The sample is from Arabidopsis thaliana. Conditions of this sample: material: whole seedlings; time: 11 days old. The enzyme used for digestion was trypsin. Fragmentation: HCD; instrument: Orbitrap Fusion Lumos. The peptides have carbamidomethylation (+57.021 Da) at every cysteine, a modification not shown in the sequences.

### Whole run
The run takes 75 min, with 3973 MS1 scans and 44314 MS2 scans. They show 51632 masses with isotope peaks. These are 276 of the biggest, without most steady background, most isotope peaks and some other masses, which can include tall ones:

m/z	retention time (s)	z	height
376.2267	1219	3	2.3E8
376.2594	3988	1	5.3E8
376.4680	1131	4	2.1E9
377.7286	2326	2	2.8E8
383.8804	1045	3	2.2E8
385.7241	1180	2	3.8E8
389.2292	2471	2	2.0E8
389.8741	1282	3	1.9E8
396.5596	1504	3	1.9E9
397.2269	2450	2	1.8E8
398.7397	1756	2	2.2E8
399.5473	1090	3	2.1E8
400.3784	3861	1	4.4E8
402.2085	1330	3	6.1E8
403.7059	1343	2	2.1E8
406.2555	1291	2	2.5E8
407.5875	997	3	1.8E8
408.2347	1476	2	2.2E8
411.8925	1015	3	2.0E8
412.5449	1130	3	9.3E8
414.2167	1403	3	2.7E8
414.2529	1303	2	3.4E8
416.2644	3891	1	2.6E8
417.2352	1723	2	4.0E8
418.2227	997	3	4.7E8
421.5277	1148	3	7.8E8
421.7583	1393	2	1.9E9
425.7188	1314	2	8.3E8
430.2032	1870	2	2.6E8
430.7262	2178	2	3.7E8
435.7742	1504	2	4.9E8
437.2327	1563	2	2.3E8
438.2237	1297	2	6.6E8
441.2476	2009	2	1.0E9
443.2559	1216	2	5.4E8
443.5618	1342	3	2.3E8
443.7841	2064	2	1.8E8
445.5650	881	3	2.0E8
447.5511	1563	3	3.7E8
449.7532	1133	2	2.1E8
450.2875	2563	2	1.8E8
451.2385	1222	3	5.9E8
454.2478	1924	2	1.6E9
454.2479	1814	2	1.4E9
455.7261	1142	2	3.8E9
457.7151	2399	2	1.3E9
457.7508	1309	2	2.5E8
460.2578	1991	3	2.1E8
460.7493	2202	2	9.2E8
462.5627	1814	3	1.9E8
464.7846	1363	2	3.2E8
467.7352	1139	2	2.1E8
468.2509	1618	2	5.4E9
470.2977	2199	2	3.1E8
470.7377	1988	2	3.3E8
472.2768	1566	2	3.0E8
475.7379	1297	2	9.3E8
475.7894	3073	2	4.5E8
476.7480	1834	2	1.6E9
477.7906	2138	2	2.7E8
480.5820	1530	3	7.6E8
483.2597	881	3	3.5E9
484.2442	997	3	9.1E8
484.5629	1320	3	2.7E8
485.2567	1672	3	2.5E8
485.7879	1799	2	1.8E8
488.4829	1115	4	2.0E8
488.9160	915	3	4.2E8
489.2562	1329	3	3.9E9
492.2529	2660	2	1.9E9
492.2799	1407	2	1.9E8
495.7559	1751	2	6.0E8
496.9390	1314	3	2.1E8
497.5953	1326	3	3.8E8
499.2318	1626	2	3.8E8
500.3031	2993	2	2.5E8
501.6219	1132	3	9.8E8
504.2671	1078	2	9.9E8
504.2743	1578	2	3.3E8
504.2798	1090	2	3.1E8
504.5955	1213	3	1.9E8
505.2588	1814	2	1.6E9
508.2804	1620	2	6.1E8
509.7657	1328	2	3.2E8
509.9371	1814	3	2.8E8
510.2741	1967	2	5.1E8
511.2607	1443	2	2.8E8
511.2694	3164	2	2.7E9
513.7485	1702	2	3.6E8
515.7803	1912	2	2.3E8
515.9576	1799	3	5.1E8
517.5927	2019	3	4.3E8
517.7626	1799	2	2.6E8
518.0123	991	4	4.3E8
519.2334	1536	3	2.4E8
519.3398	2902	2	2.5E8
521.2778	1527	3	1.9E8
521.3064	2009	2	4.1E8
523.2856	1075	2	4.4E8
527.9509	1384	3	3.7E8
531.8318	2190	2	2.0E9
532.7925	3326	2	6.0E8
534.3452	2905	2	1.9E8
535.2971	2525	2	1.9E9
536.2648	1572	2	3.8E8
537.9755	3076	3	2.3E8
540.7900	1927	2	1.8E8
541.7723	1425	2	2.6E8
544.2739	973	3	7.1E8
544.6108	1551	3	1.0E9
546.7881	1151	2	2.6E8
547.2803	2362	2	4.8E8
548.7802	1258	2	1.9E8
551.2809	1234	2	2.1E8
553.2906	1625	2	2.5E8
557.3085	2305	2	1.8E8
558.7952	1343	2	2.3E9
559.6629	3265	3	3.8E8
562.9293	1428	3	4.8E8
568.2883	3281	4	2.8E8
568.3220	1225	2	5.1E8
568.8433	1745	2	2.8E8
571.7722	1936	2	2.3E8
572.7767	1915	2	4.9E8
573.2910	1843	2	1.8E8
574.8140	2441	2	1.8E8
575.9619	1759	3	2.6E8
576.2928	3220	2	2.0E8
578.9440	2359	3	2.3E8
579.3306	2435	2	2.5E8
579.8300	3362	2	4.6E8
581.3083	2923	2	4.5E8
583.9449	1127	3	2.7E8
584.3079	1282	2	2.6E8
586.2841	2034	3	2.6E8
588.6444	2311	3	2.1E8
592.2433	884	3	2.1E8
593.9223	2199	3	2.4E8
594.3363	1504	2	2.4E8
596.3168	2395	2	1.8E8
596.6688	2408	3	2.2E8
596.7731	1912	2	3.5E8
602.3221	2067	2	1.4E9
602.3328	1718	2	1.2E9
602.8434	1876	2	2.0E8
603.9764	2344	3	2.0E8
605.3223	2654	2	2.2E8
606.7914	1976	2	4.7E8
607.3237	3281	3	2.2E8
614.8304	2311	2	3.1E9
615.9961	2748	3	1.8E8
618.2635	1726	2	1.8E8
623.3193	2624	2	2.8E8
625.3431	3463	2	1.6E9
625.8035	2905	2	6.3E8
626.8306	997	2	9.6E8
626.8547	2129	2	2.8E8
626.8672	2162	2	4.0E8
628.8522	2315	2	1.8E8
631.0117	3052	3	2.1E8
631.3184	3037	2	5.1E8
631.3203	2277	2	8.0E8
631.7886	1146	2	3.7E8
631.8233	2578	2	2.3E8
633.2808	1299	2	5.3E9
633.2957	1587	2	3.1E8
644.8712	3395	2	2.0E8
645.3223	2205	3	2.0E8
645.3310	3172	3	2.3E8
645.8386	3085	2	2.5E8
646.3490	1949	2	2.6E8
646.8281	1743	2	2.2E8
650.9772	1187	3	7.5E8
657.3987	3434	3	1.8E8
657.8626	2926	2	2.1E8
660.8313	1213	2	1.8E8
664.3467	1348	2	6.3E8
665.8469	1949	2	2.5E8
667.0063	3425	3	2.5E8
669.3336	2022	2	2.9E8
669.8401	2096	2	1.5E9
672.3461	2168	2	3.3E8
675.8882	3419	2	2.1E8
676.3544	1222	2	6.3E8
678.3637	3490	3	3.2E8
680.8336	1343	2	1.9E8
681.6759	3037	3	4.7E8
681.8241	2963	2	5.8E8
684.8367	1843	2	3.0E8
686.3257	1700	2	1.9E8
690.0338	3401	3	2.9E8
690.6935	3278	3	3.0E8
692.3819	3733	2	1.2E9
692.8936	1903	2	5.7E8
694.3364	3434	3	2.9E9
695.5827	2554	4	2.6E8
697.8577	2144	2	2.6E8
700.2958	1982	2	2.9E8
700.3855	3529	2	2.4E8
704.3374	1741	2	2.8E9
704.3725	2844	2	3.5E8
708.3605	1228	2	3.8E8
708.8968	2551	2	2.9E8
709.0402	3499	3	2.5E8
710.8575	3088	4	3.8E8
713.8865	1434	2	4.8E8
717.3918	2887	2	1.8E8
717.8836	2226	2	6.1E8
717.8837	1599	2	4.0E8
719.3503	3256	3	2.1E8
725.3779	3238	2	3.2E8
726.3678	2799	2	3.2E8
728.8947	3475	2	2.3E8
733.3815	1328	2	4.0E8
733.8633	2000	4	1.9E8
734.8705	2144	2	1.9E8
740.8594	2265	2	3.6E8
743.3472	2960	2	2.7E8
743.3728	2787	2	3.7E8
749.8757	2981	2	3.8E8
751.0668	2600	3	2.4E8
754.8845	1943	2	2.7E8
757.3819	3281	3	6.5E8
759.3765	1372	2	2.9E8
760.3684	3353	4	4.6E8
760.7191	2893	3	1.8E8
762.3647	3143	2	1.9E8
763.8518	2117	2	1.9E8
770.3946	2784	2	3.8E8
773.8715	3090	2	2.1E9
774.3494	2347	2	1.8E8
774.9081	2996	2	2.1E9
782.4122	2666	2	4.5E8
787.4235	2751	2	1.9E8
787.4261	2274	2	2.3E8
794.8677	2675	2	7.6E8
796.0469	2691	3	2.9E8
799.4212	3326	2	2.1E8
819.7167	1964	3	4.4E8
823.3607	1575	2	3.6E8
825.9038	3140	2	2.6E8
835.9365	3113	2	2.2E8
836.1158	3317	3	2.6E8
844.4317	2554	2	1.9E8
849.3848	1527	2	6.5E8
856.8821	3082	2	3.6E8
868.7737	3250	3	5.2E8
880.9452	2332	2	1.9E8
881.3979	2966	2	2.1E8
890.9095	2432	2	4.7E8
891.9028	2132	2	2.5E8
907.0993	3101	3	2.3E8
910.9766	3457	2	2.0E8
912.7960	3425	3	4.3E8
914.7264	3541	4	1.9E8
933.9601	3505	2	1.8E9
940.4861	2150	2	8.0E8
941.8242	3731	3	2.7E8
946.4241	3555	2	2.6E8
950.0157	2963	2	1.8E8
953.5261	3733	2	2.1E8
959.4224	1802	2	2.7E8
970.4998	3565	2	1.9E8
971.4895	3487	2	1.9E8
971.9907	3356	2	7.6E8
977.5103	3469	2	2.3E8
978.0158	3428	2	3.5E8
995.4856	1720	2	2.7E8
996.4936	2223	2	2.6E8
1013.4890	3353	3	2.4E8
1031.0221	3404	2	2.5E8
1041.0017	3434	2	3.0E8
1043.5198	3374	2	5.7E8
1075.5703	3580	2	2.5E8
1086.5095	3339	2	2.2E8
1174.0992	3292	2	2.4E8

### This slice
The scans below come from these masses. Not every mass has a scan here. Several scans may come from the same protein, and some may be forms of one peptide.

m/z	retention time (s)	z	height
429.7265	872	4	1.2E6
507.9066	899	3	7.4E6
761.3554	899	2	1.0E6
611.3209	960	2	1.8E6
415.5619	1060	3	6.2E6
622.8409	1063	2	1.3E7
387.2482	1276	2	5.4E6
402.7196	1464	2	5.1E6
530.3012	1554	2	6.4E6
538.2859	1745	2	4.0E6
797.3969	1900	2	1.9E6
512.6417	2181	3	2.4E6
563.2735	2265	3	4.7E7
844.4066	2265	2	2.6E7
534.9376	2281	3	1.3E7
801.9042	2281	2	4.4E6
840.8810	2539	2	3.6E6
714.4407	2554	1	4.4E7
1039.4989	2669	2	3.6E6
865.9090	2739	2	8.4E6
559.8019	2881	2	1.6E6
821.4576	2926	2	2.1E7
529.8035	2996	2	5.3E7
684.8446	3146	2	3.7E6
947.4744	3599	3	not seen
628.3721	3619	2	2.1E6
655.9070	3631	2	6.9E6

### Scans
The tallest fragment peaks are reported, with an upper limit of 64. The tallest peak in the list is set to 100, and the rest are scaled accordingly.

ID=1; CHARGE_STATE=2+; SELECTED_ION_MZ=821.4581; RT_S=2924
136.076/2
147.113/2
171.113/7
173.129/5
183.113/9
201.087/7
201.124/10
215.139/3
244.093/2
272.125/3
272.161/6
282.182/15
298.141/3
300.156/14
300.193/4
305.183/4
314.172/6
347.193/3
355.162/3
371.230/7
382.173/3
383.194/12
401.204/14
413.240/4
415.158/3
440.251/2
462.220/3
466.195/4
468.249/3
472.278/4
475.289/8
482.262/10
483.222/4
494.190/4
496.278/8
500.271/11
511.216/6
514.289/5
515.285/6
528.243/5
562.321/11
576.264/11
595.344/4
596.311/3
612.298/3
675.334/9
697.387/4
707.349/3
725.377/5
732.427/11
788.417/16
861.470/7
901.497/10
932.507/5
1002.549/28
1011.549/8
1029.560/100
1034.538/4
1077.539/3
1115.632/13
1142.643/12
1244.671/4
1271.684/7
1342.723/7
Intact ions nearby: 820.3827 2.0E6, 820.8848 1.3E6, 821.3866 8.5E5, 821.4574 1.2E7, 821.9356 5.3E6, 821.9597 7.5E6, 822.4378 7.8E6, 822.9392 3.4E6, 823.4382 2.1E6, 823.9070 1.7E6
Annotated peaks: {"147.113": "y1", "305.183": "y3", "475.289": "y5", "562.321": "y6", "732.427": "y8", "861.470": "y9", "932.507": "y10", "1029.560": "y11", "515.285": "y11^2", "1142.643": "y12", "1271.684": "y13", "1342.723": "y14", "201.124": "b2", "300.193": "b3", "371.230": "b4", "500.271": "b5", "1011.549": "y11-H2O", "183.113": "b2-H2O", "282.182": "b3-H2O", "482.262": "b5-H2O", "595.344": "b6-H2O", "173.129": "a2", "472.278": "a5", "171.113": "internal-VA", "201.087": "internal-AE", "272.161": "internal-TVA", "298.141": "internal-PAE", "300.156": "internal-VAE", "314.172": "internal-AEI", "355.162": "internal-PAEG", "401.204": "internal-TVAE", "413.240": "internal-VAEI", "468.249": "internal-PAEGL"}
Call: VTVAEIPAEGLSGLGTK, confident
Source protein: Large ribosomal subunit protein eL31z (RPL31A, Q9SLL7) (or a close relative)

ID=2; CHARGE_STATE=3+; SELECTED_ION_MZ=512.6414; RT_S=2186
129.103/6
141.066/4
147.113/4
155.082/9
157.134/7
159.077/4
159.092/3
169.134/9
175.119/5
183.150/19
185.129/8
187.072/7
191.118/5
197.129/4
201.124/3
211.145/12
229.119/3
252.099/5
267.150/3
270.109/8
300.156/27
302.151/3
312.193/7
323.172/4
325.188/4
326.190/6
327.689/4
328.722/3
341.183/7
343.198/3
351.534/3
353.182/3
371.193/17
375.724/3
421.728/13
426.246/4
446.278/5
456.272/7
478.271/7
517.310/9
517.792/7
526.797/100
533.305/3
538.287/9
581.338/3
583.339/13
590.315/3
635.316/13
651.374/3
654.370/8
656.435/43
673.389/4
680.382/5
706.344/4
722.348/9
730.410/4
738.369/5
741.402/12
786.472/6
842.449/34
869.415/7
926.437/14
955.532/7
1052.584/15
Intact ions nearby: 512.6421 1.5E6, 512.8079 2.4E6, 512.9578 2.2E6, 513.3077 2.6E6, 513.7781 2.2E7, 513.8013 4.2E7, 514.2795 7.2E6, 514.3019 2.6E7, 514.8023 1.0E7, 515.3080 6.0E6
Annotated peaks: {"147.113": "y1", "673.389": "y6", "786.472": "y7", "538.287": "b4", "651.374": "b5", "326.190": "b5^2", "375.724": "b6^2", "129.103": "y1-H2O"}
Call: FRPHLVLALDQVK, probable
Source protein: Thiosulfate/3-mercaptopyruvate sulfurtransferase 2 (STR2, Q24JL3)
Likely interfering peptide: ADLAIPITSHASLAR, charge 3, m/z 512.62; its peaks: y1 175.119, b2 187.072, b3 300.156, b4 371.193, y5 517.310, y6 654.370, y7 741.402, y8 842.449, y9 955.532, y10 1052.584

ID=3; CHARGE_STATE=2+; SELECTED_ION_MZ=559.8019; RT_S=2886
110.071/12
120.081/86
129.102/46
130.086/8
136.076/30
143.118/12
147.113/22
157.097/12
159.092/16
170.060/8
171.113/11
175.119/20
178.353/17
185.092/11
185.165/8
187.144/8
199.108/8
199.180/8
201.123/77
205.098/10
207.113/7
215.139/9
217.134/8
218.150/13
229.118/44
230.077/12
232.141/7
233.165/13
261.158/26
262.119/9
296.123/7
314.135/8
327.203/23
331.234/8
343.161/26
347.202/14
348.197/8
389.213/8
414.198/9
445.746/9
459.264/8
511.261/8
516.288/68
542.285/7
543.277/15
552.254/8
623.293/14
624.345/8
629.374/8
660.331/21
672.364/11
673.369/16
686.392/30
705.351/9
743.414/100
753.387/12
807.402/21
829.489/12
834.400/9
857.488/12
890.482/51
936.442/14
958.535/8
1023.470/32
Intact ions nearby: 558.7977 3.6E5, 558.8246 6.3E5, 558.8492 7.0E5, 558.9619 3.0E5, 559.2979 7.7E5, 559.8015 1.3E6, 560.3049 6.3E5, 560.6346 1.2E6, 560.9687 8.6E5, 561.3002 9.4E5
Annotated peaks: {"175.119": "y1", "232.141": "y2", "459.264": "y4", "516.288": "y5", "629.374": "y6", "686.392": "y7", "743.414": "y8", "890.482": "y9", "445.746": "y9^2", "229.118": "b2", "660.331": "b7", "201.123": "a2", "129.102": "internal-VG-CO", "143.118": "internal-GI-CO", "157.097": "internal-VG", "171.113": "internal-GI", "205.098": "internal-FG", "233.165": "internal-LF-CO", "261.158": "internal-LF", "262.119": "internal-FGG", "120.081": "Imm-F"}
Call: DLFGGIGQVGR, confident
Source protein: Transcription initiation factor TFIID subunit 15b (TAF15B, Q94KD0)

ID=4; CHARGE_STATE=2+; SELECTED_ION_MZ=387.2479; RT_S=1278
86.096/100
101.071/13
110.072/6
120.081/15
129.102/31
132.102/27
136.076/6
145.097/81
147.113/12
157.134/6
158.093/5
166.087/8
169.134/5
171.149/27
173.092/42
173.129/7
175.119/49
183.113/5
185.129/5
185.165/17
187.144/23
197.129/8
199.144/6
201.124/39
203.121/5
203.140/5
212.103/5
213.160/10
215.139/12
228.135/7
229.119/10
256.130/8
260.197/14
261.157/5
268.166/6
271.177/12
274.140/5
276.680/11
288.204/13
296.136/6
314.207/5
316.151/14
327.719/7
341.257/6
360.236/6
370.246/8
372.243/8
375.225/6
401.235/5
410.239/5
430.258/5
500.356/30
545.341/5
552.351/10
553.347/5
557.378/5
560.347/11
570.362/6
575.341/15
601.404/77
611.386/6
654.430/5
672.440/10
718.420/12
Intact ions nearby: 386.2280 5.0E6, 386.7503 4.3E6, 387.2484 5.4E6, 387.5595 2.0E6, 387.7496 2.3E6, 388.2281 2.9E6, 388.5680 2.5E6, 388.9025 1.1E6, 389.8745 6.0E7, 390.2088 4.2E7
Annotated peaks: {"175.119": "y1", "288.204": "y2", "500.356": "y4", "601.404": "y5", "672.440": "y6", "173.092": "b2", "274.140": "b3", "158.093": "y1-NH3", "271.177": "y2-NH3", "370.246": "y3-NH3", "654.430": "y6-H2O", "327.719": "y6-H2O^2", "256.130": "b3-H2O", "145.097": "a2", "185.165": "internal-IV-CO", "187.144": "internal-TI-CO", "197.129": "internal-TI-H2O", "213.160": "internal-IV", "215.139": "internal-TI", "314.207": "internal-TIV", "86.096": "Imm-L/I"}
Call: TATIVLR, confident
Source protein: T-complex protein 1 subunit eta (CCT7, Q9SF16)

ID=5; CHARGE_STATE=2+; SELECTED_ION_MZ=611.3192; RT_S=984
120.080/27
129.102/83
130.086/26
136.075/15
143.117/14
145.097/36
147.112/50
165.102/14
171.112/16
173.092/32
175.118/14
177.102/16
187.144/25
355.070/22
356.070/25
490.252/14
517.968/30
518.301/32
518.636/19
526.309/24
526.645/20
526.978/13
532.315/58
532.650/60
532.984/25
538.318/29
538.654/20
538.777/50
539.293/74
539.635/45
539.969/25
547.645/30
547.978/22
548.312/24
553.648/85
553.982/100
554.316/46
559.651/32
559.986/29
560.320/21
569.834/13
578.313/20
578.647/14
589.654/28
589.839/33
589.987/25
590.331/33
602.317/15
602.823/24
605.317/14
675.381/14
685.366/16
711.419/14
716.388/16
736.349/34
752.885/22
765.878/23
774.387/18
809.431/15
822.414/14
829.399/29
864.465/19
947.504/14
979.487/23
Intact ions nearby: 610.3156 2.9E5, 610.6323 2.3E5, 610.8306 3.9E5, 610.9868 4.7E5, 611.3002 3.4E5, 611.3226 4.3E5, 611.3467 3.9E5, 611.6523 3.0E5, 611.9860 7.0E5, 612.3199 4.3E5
Annotated peaks: none made
Call: no peptide assigned

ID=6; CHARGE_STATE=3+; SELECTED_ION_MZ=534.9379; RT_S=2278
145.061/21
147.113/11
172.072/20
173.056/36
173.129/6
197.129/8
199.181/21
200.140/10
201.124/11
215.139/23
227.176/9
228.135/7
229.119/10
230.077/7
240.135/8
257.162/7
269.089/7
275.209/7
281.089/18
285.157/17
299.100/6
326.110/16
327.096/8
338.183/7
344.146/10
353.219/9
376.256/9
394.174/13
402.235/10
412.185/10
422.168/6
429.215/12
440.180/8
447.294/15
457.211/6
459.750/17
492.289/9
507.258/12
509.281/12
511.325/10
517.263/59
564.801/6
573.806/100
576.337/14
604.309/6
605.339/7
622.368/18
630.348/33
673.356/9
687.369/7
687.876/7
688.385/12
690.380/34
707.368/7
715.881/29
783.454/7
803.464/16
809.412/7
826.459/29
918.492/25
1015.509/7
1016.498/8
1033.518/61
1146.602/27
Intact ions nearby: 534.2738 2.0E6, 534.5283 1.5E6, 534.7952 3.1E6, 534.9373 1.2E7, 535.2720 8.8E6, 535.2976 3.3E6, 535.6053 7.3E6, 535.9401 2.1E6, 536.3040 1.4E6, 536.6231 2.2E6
Annotated peaks: {"147.113": "y1", "275.209": "y2", "376.256": "y3", "447.294": "y4", "576.337": "y5", "690.380": "y6", "803.464": "y7", "402.235": "y7^2", "918.492": "y8", "459.750": "y8^2", "1033.518": "y9", "517.263": "y9^2", "1146.602": "y10", "573.806": "y10^2", "630.348": "y11^2", "687.369": "y12^2", "715.881": "y13^2", "173.056": "b2", "230.077": "b3", "673.356": "y6-NH3", "1015.509": "y9-H2O", "1016.498": "y9-NH3", "564.801": "y10-H2O^2", "707.368": "y13-NH3^2", "326.110": "b4-H2O", "327.096": "b4-NH3", "440.180": "b5-NH3", "145.061": "a2", "172.072": "internal-GN", "199.181": "internal-IL-CO", "200.140": "internal-NI-CO", "201.124": "internal-LD-CO", "227.176": "internal-IL", "228.135": "internal-NI", "229.119": "internal-LD", "285.157": "internal-GNI", "344.146": "internal-LDD", "687.876": "y12^2 M+1"}
Call: GDGNILDDLNEATKK, confident
Source protein: Protein COLD-REGULATED 15A, chloroplastic (COR15A, Q42512)

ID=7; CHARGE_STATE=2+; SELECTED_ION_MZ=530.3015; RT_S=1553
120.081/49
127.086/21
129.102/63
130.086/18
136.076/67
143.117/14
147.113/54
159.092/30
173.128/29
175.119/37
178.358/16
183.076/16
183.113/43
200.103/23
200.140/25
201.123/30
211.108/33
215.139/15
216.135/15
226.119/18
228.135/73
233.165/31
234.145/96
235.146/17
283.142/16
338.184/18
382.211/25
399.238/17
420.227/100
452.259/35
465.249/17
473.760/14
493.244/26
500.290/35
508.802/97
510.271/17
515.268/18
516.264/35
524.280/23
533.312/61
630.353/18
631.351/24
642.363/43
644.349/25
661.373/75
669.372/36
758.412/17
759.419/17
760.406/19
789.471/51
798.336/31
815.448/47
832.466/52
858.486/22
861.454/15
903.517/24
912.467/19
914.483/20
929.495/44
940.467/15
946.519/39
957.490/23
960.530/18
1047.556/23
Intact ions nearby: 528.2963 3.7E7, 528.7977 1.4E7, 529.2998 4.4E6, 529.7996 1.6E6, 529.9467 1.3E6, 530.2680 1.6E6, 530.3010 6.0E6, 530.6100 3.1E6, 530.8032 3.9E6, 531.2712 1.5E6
Annotated peaks: {"147.113": "y1", "234.145": "y2", "420.227": "y3", "533.312": "y4", "661.373": "y5", "832.466": "y6", "946.519": "y7", "473.760": "y7^2", "228.135": "b2", "399.238": "b3", "129.102": "y1-H2O", "130.086": "y1-NH3", "216.135": "y2-H2O", "644.349": "y5-NH3", "815.448": "y6-NH3", "929.495": "y7-NH3", "465.249": "y7-NH3^2", "211.108": "b2-NH3", "382.211": "b3-NH3", "510.271": "b4-NH3", "200.140": "a2", "515.268": "internal-QIWS", "159.092": "Imm-W"}
Call: LNK[Carbamyl]QIWSK, probable
Source protein: Large ribosomal subunit protein eL31z (RPL31A, Q9SLL7) (or a close relative)

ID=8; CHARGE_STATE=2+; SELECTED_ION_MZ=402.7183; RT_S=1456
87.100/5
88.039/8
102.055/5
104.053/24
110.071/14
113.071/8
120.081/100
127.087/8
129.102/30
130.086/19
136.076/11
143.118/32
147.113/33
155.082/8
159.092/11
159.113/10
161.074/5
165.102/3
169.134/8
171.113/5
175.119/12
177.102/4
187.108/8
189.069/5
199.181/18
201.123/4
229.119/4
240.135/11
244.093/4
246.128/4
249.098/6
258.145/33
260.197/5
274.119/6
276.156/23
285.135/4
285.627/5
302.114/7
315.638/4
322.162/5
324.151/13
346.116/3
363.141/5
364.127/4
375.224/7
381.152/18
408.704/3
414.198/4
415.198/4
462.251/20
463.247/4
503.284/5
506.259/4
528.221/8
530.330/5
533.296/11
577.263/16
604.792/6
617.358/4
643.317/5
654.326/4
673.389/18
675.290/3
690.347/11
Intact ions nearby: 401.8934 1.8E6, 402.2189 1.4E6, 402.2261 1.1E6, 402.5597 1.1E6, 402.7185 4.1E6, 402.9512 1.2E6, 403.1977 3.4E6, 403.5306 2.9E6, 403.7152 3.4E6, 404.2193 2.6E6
Annotated peaks: {"147.113": "y1", "260.197": "y2", "503.284": "y4", "673.389": "y6", "189.069": "b2", "129.102": "y1-H2O", "130.086": "y1-NH3", "161.074": "a2", "88.039": "Imm-D", "104.053": "Imm-M"}
Call: MGIDQLK, likely
Source protein: Prefoldin subunit 5 (PFD5, P57742), if the peptide is right

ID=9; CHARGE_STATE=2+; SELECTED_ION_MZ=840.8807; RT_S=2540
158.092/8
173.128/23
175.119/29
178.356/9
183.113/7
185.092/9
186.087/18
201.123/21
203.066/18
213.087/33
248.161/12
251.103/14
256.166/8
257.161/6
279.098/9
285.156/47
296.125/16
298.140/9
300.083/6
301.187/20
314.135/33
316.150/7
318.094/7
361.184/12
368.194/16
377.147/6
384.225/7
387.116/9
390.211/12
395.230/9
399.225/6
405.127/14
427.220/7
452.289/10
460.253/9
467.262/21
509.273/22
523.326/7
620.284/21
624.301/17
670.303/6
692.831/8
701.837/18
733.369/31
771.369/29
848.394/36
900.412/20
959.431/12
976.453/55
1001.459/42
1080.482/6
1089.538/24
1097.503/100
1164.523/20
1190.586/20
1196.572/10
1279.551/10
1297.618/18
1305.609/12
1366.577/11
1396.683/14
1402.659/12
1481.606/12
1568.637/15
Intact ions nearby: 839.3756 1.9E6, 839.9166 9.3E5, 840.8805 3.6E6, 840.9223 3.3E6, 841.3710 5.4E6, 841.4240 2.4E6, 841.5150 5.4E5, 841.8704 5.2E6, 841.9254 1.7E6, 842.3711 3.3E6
Annotated peaks: {"175.119": "y1", "361.184": "y3", "460.253": "y4", "620.284": "y5", "733.369": "y6", "848.394": "y7", "976.453": "y8", "1089.538": "y9", "1190.586": "y10", "1305.609": "y11", "1402.659": "y12", "701.837": "y12^2", "279.098": "b2", "158.092": "y1-NH3", "959.431": "y8-NH3", "692.831": "y12-H2O^2", "251.103": "a2", "296.125": "internal-PDT-H2O", "314.135": "internal-PDT", "427.220": "internal-PDTL", "670.303": "internal-PDTLQD"}
Call: YDPDTLQDLCVADR, confident
Source protein: Germin-like protein subfamily 2 member 4 (GLP10, Q9M263)

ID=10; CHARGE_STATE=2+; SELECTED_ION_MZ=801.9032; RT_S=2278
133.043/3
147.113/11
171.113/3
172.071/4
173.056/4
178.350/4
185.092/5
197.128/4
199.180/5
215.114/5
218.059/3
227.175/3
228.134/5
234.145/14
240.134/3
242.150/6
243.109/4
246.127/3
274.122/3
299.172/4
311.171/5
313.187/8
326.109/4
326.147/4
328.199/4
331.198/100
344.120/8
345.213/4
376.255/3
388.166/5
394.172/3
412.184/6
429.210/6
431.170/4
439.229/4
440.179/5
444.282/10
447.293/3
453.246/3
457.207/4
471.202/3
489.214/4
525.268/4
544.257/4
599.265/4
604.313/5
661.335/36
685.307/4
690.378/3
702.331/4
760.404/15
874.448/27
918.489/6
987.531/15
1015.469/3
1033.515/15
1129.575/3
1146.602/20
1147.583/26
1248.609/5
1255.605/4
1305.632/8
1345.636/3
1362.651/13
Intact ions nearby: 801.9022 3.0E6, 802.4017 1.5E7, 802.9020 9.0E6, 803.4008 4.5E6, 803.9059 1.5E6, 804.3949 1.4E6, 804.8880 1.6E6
The same neutral mass as scan 6, in a different charge state and at about the same time. The peaks in common include that scan's b2, y1, y3, y4, y6, y8, y9 and y10.
Annotated peaks: {"147.113": "y1", "376.255": "y3", "447.293": "y4", "690.378": "y6", "918.489": "y8", "1033.515": "y9", "1146.602": "y10", "173.056": "b2", "344.120": "b4", "457.207": "b5", "1129.575": "y10-NH3", "326.109": "b4-H2O", "440.179": "b5-NH3", "429.210": "a5"}
Call: GDGNILDDLNEATKK, confident
Source protein: Protein COLD-REGULATED 15A, chloroplastic (COR15A, Q42512)

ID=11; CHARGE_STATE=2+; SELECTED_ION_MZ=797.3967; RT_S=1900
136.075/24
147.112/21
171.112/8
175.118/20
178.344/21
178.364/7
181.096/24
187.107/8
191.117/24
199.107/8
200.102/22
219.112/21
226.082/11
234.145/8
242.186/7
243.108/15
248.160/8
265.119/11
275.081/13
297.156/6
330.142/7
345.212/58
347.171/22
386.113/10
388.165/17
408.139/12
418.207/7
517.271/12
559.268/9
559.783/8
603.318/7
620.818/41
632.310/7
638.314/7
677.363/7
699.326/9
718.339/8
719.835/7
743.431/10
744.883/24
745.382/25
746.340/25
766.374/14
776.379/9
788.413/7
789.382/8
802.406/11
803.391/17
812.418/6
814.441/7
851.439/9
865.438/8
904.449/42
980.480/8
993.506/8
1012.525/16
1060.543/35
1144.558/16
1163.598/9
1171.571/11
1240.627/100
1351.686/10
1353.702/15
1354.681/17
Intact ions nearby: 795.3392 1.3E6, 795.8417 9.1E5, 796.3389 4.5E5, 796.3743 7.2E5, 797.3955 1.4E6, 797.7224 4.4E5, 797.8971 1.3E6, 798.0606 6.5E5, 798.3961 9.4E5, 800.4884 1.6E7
Annotated peaks: {"175.118": "y1", "603.318": "y5", "766.374": "y6", "865.438": "y7", "993.506": "y8", "1163.598": "y10", "1351.686": "y12", "243.108": "b2", "330.142": "b3", "226.082": "b2-NH3", "136.075": "Imm-Y"}
Call: NQSTGIQVYGEIER, probable
Source protein: AT5g47860/MCA23_20 (MCA23.20, Q9FIJ5)

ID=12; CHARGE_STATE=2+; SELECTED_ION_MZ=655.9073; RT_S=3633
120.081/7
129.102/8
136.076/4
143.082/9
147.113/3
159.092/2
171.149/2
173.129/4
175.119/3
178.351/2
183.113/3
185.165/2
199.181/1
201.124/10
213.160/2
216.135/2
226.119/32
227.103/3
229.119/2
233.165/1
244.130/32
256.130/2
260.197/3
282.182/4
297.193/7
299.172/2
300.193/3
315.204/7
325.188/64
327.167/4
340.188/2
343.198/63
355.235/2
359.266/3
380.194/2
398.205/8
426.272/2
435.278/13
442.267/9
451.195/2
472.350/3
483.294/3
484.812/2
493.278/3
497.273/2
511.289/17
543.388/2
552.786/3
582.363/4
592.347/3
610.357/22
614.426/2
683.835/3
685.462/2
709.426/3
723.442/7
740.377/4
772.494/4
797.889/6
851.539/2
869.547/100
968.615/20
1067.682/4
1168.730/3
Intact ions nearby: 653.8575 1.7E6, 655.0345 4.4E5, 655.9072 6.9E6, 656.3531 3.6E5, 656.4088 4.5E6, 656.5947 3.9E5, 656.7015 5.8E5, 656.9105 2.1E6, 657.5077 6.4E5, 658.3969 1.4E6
Annotated peaks: {"147.113": "y1", "260.197": "y2", "359.266": "y3", "472.350": "y4", "543.388": "y5", "614.426": "y6", "685.462": "y7", "772.494": "y8", "869.547": "y9", "435.278": "y9^2", "968.615": "y10", "484.812": "y10^2", "1067.682": "y11", "1168.730": "y12", "143.082": "b1", "244.130": "b2", "343.198": "b3", "442.267": "b4", "129.102": "y1-H2O", "851.539": "y9-H2O", "426.272": "y9-H2O^2", "226.119": "b2-H2O", "325.188": "b3-H2O", "216.135": "a2", "315.204": "a3", "173.129": "internal-TV-CO", "183.113": "internal-TV-H2O", "185.165": "internal-LV-CO", "201.124": "internal-TV", "213.160": "internal-LV", "256.130": "internal-PSA", "282.182": "internal-TVV-H2O", "300.193": "internal-TVV", "327.167": "internal-PSAA", "355.235": "internal-AALV", "398.205": "internal-PSAAA", "511.289": "internal-PSAAAL"}
Call: [Carbamyl]-VTVVPSAAALVIK, probable
Source protein: Large ribosomal subunit protein uL11z (RPL12A, P50883) (or a close relative)

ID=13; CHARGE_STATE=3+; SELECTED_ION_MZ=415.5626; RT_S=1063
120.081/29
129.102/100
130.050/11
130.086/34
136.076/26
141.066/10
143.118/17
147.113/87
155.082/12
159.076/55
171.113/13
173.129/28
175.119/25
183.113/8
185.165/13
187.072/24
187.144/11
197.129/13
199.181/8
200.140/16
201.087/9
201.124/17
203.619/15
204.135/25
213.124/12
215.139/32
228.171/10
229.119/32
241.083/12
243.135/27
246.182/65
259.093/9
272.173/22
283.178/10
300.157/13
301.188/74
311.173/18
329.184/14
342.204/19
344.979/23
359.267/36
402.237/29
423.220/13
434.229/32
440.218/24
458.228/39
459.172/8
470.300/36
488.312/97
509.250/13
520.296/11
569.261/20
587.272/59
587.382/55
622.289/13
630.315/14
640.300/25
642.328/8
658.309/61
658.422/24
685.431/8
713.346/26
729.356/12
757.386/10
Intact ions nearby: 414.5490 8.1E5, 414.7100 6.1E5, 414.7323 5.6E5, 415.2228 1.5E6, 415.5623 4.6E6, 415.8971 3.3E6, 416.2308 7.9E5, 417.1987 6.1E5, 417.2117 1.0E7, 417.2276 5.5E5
Annotated peaks: {"147.113": "y1", "246.182": "y2", "359.267": "y3", "488.312": "y4", "587.382": "y5", "658.422": "y6", "200.140": "b2", "329.184": "b3", "458.228": "b4", "587.272": "b5", "658.309": "b6", "757.386": "b7", "129.102": "y1-H2O", "130.086": "y1-NH3", "228.171": "y2-H2O", "470.300": "y4-H2O", "183.113": "b2-NH3", "311.173": "b3-H2O", "440.218": "b4-H2O", "569.261": "b5-H2O", "640.300": "b6-H2O", "301.188": "a3", "630.315": "a6", "143.118": "internal-AV-CO", "171.113": "internal-AV", "201.087": "internal-AE", "201.124": "internal-VE-CO", "215.139": "internal-EI-CO", "229.119": "internal-VE", "241.083": "internal-EE-H2O", "243.135": "internal-EI", "259.093": "internal-EE", "300.157": "internal-EAV", "342.204": "internal-VEI", "459.172": "internal-AEEE"}
Call: KAEEEAVEIVK, confident
Source protein: YCF37 (AXX17_At2g19300, A0A178VUP0)

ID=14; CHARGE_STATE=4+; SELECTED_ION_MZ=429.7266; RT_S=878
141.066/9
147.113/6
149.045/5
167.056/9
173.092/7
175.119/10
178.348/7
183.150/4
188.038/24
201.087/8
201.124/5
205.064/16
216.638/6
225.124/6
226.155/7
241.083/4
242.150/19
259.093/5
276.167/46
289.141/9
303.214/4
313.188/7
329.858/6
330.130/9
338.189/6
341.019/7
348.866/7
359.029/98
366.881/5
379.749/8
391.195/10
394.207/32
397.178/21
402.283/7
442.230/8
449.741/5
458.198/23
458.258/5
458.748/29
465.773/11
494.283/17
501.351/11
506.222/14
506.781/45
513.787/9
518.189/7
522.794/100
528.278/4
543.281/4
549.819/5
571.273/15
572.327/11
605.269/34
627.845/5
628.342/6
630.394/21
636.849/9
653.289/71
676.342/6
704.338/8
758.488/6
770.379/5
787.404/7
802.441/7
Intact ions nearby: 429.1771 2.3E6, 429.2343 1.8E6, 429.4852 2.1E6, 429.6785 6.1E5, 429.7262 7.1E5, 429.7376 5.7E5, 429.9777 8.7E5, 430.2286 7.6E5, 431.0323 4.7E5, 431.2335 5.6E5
Annotated peaks: {"175.119": "y1", "216.638": "y3^2", "787.404": "y6", "394.207": "y6^2", "458.258": "y7^2", "506.781": "y8^2", "338.189": "y8^3", "458.198": "b4", "605.269": "b5", "704.338": "b6", "770.379": "y6-NH3", "449.741": "y7-NH3^2", "676.342": "a6"}
Call: GREDFVPKPEETRR, confident
Source protein: AT5g47860/MCA23_20 (MCA23.20, Q9FIJ5)

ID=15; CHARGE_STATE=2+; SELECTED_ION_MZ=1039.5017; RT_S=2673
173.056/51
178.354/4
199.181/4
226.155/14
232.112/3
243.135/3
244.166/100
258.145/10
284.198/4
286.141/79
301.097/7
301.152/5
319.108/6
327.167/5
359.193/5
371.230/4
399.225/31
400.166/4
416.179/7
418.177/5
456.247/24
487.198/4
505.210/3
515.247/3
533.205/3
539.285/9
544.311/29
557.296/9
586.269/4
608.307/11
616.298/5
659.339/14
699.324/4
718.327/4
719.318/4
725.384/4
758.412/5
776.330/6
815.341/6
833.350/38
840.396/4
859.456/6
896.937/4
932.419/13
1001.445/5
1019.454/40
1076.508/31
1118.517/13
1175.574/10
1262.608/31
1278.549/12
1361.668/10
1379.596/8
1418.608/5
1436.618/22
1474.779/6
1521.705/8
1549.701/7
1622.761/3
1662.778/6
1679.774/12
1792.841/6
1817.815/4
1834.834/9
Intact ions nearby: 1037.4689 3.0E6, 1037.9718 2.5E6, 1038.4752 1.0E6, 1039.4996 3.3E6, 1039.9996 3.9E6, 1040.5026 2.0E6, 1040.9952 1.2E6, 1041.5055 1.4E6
Annotated peaks: {"244.166": "y2", "359.193": "y3", "544.311": "y5", "659.339": "y6", "758.412": "y7", "859.456": "y8", "1076.508": "y10", "1175.574": "y11", "1262.608": "y12", "1361.668": "y13", "1521.705": "y14", "1622.761": "y15", "1679.774": "y16", "840.396": "y16^2", "896.937": "y17^2", "173.056": "b1", "286.141": "b2", "399.225": "b3", "456.247": "b4", "557.296": "b5", "1834.834": "b17", "226.155": "y2-H2O", "539.285": "b5-H2O", "1817.815": "b17-NH3", "258.145": "a2", "371.230": "a3", "284.198": "internal-ILG", "301.097": "internal-GTC-H2O", "301.152": "internal-DGK", "319.108": "internal-GTC", "416.179": "internal-DGKD", "418.177": "internal-GTCV"}
Call: [Carbamyl]-EILGTCVSVGCTVDGKDPK, probable
Source protein: Large ribosomal subunit protein uL11z (RPL12A, P50883) (or a close relative)

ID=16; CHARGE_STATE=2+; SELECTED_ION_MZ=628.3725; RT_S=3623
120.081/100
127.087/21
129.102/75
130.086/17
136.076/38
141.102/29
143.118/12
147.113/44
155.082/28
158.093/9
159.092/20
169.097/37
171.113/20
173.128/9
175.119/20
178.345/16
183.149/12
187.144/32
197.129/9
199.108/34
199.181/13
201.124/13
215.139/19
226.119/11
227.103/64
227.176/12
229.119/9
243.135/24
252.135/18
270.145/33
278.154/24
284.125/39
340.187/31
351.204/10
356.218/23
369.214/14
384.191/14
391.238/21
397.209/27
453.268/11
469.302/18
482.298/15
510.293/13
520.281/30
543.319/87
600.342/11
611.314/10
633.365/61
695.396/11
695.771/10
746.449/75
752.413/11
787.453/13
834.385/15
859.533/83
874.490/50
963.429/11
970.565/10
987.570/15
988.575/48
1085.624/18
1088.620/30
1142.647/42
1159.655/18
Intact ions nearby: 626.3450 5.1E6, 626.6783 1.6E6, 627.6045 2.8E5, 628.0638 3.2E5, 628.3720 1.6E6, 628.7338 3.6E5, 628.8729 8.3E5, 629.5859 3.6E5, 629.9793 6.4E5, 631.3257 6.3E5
Annotated peaks: {"147.113": "y1", "278.154": "y2", "391.238": "y3", "520.281": "y4", "633.365": "y5", "746.449": "y6", "859.533": "y7", "988.575": "y8", "1085.624": "y9", "543.319": "y9^2", "1142.647": "y10", "171.113": "b2", "397.209": "b4", "510.293": "b5", "129.102": "y1-H2O", "130.086": "y1-NH3", "970.565": "y8-H2O", "143.118": "a2", "369.214": "a4", "482.298": "a5", "284.125": "internal-GPE", "340.187": "internal-PEL", "356.218": "internal-ELI", "453.268": "internal-PELI", "469.302": "internal-ELII", "695.396": "internal-PELIIE"}
Call: IGPELIIELMK, confident
Source protein: Leucine aminopeptidase 3, chloroplastic (LAP3, Q8RX72)

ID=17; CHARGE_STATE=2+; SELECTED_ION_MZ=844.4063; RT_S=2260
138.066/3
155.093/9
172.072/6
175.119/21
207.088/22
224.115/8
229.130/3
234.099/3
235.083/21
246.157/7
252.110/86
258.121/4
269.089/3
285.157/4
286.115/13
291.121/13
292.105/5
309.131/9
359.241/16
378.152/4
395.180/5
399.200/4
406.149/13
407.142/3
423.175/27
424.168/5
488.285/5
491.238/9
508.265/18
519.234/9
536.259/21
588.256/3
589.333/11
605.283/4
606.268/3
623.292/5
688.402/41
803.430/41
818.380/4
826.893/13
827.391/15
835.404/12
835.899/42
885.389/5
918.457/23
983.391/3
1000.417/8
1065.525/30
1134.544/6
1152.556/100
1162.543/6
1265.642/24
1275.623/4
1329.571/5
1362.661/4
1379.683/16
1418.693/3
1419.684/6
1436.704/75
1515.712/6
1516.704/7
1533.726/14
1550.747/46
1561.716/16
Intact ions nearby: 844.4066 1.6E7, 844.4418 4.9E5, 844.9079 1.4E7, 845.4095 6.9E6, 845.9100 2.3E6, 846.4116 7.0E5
Annotated peaks: {"175.119": "y1", "246.157": "y2", "359.241": "y3", "488.285": "y4", "589.333": "y5", "688.402": "y6", "803.430": "y7", "918.457": "y8", "1065.525": "y9", "1152.556": "y10", "1265.642": "y11", "1379.683": "y12", "1436.704": "y13", "1550.747": "y14", "252.110": "b2", "309.131": "b3", "423.175": "b4", "536.259": "b5", "623.292": "b6", "885.389": "b8", "1000.417": "b9", "1329.571": "b12", "229.130": "y2-NH3", "1134.544": "y10-H2O", "1362.661": "y12-NH3", "1418.693": "y13-H2O", "1419.684": "y13-NH3", "1533.726": "y14-NH3", "234.099": "b2-H2O", "235.083": "b2-NH3", "291.121": "b3-H2O", "292.105": "b3-NH3", "406.149": "b4-NH3", "519.234": "b5-NH3", "605.283": "b6-H2O", "606.268": "b6-NH3", "983.391": "b9-NH3", "224.115": "a2", "395.180": "a4", "508.265": "a5", "835.404": "precursor-H2O^2", "835.899": "precursor-NH3^2", "172.072": "internal-NG", "285.157": "internal-GNI", "286.115": "internal-NGN", "399.200": "internal-NGNI"}
Call: HNGNISFDDVTEIAR, confident
Source protein: Large ribosomal subunit protein uL11z (RPL12A, P50883) (or a close relative)

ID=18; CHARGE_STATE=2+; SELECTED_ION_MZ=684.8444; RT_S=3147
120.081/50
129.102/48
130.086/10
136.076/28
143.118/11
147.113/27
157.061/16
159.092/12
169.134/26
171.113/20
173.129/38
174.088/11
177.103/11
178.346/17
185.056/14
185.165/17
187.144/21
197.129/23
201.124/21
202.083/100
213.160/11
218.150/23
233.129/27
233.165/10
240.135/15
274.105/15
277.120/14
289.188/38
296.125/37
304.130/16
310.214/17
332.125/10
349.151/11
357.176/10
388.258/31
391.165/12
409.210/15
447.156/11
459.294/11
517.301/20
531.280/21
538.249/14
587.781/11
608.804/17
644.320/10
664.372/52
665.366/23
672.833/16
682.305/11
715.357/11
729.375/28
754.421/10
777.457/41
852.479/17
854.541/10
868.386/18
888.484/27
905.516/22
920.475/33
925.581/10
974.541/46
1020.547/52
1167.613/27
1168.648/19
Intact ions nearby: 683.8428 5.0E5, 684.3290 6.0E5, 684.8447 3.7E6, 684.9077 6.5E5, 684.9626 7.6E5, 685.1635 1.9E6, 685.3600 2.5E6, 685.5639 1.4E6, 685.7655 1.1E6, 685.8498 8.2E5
Annotated peaks: {"147.113": "y1", "218.150": "y2", "289.188": "y3", "388.258": "y4", "517.301": "y5", "664.372": "y6", "777.457": "y7", "905.516": "y8", "1020.547": "y9", "1167.613": "y10", "202.083": "b2", "349.151": "b3", "129.102": "y1-H2O", "130.086": "y1-NH3", "201.124": "y2-NH3", "888.484": "y8-NH3", "185.056": "b2-NH3", "332.125": "b3-NH3", "447.156": "b4-NH3", "174.088": "a2", "143.118": "internal-VA-CO", "171.113": "internal-VA", "277.120": "internal-FE", "357.176": "internal-DQL", "391.165": "internal-FDQ", "120.081": "Imm-F"}
Call: SNFDQLFEVAAK, confident
Source protein: Prefoldin subunit 5 (PFD5, P57742)

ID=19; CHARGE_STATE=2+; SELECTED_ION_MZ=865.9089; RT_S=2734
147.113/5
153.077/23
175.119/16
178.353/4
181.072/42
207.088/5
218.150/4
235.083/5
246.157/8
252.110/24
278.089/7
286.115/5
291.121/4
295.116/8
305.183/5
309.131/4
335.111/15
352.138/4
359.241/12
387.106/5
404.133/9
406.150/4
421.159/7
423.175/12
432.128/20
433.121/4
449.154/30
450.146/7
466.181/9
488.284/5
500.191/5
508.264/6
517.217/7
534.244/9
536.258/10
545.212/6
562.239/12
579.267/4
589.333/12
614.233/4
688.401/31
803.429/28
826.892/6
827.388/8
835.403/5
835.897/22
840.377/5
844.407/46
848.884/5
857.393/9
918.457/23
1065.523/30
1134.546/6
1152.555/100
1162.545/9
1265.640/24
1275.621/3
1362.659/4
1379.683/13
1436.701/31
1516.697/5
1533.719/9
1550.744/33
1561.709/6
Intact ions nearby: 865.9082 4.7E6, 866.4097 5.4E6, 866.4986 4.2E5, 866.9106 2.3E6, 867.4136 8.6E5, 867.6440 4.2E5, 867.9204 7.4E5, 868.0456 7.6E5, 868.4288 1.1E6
Compared with scan 17, the neutral mass is about 43.01 Da heavier. Recurring here: scan 17's y7, y8, y9, y10, y11, y12, y13 and y14. Moved by the same mass: scan 17's b2 to 295.116, b3 to 352.138, b4 to 466.181, b5 to 579.267.
Annotated peaks: {"175.119": "y1", "246.157": "y2", "359.241": "y3", "488.284": "y4", "589.333": "y5", "688.401": "y6", "803.429": "y7", "918.457": "y8", "1065.523": "y9", "1152.555": "y10", "1265.640": "y11", "1379.683": "y12", "1436.701": "y13", "1550.744": "y14", "181.072": "b1", "295.116": "b2", "352.138": "b3", "466.181": "b4", "579.267": "b5", "1134.546": "y10-H2O", "1362.659": "y12-NH3", "1533.719": "y14-NH3", "278.089": "b2-NH3", "335.111": "b3-NH3", "449.154": "b4-NH3", "562.239": "b5-NH3", "153.077": "a1", "857.393": "precursor-NH3^2", "286.115": "internal-NGN"}
Call: [Carbamyl]-HNGNISFDDVTEIAR, probable
Source protein: Large ribosomal subunit protein uL11z (RPL12A, P50883) (or a close relative)

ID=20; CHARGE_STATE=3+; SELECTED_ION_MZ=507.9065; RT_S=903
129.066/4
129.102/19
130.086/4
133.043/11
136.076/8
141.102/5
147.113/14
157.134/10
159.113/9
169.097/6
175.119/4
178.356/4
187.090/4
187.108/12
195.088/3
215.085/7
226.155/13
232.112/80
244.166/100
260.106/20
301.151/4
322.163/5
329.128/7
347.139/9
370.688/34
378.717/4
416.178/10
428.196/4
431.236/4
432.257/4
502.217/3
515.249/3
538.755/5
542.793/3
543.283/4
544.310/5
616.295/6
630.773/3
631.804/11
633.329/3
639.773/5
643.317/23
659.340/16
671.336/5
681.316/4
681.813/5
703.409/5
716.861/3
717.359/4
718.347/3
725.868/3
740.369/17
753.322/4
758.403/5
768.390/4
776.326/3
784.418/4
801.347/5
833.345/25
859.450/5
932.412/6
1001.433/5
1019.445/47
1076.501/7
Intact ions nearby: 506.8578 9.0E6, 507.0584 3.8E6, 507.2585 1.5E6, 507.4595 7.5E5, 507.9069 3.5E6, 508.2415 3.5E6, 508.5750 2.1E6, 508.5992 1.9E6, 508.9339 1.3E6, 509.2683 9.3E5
Relative to scan 15, the neutral mass is about 556.29 Da lighter. Shared peaks include that scan's y2, y5, y6, y7, y8 and y10.
Annotated peaks: {"147.113": "y1", "244.166": "y2", "544.310": "y5", "659.340": "y6", "758.403": "y7", "859.450": "y8", "1076.501": "y10", "538.755": "y10^2", "631.804": "y12^2", "260.106": "b2", "347.139": "b3", "639.773": "b12^2", "129.102": "y1-H2O", "130.086": "y1-NH3", "226.155": "y2-H2O", "329.128": "b3-H2O", "428.196": "b4-H2O", "630.773": "b12-H2O^2", "133.043": "a1", "232.112": "a2", "159.113": "internal-VS-CO", "169.097": "internal-VS-H2O", "187.108": "internal-VS", "301.151": "internal-DGK", "416.178": "internal-DGKD"}
Call: CVSVGCTVDGKDPK, confident
Source protein: Large ribosomal subunit protein uL11z (RPL12A, P50883) (or a close relative)

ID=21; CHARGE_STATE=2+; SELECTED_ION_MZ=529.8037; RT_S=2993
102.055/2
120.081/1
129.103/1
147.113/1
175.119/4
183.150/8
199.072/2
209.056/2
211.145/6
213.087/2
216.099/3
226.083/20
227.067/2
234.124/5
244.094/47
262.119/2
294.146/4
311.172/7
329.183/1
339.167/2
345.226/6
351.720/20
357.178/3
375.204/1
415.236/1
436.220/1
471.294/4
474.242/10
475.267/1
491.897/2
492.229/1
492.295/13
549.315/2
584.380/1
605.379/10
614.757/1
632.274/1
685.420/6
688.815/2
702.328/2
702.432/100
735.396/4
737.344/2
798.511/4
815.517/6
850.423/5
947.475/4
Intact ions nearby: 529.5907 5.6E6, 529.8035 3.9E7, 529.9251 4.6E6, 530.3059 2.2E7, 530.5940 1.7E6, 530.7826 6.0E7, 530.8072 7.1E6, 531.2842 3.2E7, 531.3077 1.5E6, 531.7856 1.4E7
Annotated peaks: {"175.119": "y1", "345.226": "y3", "492.295": "y4", "605.379": "y5", "702.432": "y6", "351.720": "y6^2", "815.517": "y7", "244.094": "b2", "357.178": "b3", "475.267": "y4-NH3", "226.083": "b2-H2O", "227.067": "b2-NH3", "339.167": "b3-H2O", "436.220": "b4-H2O", "102.055": "a1", "216.099": "a2", "329.183": "a3", "183.150": "internal-IP-CO", "211.145": "internal-IP", "415.236": "internal-PLFG", "120.081": "Imm-F"}
Call: ENIPLFGIR, confident
Source protein: YCF37 (AXX17_At2g19300, A0A178VUP0)

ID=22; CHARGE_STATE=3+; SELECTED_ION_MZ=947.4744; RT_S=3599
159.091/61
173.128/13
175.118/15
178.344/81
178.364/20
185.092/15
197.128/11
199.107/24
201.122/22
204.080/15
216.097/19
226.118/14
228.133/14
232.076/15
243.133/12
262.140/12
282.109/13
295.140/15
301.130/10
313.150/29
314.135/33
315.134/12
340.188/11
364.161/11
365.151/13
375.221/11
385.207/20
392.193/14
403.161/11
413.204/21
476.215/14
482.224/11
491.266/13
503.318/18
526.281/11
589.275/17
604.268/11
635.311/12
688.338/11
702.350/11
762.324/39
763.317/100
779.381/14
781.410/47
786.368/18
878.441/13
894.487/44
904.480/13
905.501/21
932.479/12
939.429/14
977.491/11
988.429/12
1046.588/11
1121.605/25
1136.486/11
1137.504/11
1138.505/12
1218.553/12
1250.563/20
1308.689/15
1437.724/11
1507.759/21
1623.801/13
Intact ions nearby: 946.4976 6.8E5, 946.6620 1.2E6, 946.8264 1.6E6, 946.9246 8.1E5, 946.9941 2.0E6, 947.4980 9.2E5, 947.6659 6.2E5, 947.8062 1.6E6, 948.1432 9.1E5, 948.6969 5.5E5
Annotated peaks: {"262.140": "y2", "375.221": "y3", "503.318": "y4", "781.410": "y6", "894.487": "y7", "1121.605": "y9", "1507.759": "y12", "201.122": "b2", "413.204": "b4", "482.224": "b5-H2O", "988.429": "b9-H2O", "173.128": "a2", "385.207": "a4", "295.140": "internal-PSQ-H2O", "313.150": "internal-PSQ", "604.268": "internal-PSQYQ", "159.091": "Imm-W"}
Call: LSDPSQYQSIVDAEWNIIYDKLDK, probable
Source protein: T-complex protein 1 subunit eta (CCT7, Q9SF16)

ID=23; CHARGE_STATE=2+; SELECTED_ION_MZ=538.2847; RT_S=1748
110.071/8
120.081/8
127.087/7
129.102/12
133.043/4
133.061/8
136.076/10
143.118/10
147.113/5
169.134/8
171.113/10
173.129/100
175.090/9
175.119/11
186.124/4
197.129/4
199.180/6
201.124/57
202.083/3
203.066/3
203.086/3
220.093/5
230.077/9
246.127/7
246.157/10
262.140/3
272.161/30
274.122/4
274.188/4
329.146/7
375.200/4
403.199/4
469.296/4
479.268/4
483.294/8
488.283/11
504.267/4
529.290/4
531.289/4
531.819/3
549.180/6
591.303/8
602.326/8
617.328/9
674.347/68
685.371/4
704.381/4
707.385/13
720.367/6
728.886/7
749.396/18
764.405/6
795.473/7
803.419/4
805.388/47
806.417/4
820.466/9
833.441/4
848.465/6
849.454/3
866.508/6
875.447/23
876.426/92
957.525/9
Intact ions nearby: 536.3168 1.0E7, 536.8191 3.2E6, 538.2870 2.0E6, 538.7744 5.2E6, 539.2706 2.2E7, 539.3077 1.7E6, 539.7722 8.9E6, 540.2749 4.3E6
Annotated peaks: {"147.113": "y1", "262.140": "y2", "504.267": "y4", "591.303": "y5", "704.381": "y6", "875.447": "y8", "201.124": "b2", "129.102": "y1-H2O", "173.129": "a2"}
Call: SLGNLSLEDK, confident
Source protein: hypothetical protein (At3g58600, A0A384KZ18)
Likely interfering peptide: SLAMGELEAR, charge 2, m/z 538.77; its peaks: y1 175.119, y2 246.157, b3 272.161, y3 375.200, b4 403.199, y4 488.283, y5 617.328, y6 674.347, y7 805.388, y8 876.426

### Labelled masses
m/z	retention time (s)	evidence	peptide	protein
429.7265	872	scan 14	GREDFVPKPEETRR	MCA23.20
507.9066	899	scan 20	CVSVGCTVDGKDPK	RPL12A (or a close relative)
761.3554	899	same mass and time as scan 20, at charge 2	CVSVGCTVDGKDPK	RPL12A (or a close relative)
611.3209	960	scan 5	no label	-
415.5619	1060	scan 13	KAEEEAVEIVK	YCF37 (A0A178VUP0)
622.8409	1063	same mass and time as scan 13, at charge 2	KAEEEAVEIVK	YCF37 (A0A178VUP0)
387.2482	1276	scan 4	TATIVLR	CCT7
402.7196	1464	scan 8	MGIDQLK (uncertain)	PFD5, if the peptide is right
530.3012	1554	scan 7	LNK[Carbamyl]QIWSK	RPL31A (or a close relative)
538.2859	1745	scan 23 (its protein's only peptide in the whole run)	SLGNLSLEDK	hypothetical protein (A0A384KZ18) (rests on one peptide)
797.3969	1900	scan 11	NQSTGIQVYGEIER	MCA23.20
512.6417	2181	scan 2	FRPHLVLALDQVK	STR2
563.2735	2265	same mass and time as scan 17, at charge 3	HNGNISFDDVTEIAR	RPL12A (or a close relative)
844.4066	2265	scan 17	HNGNISFDDVTEIAR	RPL12A (or a close relative)
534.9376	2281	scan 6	GDGNILDDLNEATKK	COR15A
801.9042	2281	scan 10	GDGNILDDLNEATKK	COR15A
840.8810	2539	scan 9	YDPDTLQDLCVADR	GLP10
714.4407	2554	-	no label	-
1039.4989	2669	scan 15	[Carbamyl]-EILGTCVSVGCTVDGKDPK	RPL12A (or a close relative)
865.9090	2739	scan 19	[Carbamyl]-HNGNISFDDVTEIAR	RPL12A (or a close relative)
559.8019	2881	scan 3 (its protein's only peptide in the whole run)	DLFGGIGQVGR	TAF15B (rests on one peptide)
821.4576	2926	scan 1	VTVAEIPAEGLSGLGTK	RPL31A (or a close relative)
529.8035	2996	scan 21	ENIPLFGIR	YCF37 (A0A178VUP0)
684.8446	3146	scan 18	SNFDQLFEVAAK	PFD5
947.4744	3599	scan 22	LSDPSQYQSIVDAEWNIIYDKLDK	CCT7
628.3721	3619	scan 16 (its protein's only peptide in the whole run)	IGPELIIELMK	LAP3 (rests on one peptide)
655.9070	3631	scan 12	[Carbamyl]-VTVVPSAAALVIK	RPL12A (or a close relative)

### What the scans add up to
- Scans 1 and 7: 2 peptides of Large ribosomal subunit protein eL31z (RPL31A, Q9SLL7). These scans cover residues 59-66 and 97-113 of its 119 residues. Each could also come from a close relative.
- Scans 4 and 22: 2 peptides of T-complex protein 1 subunit eta (CCT7, Q9SF16). These scans cover residues 260-283 and 372-378 of its 557 residues.
- Scans 11 and 14: 2 peptides of AT5g47860/MCA23_20 (MCA23.20, Q9FIJ5). These scans cover residues 57-70 and 283-296 of its 431 residues.
- Scans 12, 15, 17, 19 and 20: 4 peptides of Large ribosomal subunit protein uL11z (RPL12A, P50883). These scans cover residues 72-84, 101-115 and 132-150 of its 166 residues. Each could also come from a close relative.
- Scans 13 and 21: 2 peptides of YCF37 (AXX17_At2g19300, A0A178VUP0). These scans cover residues 72-80 and 85-95 of its 167 residues.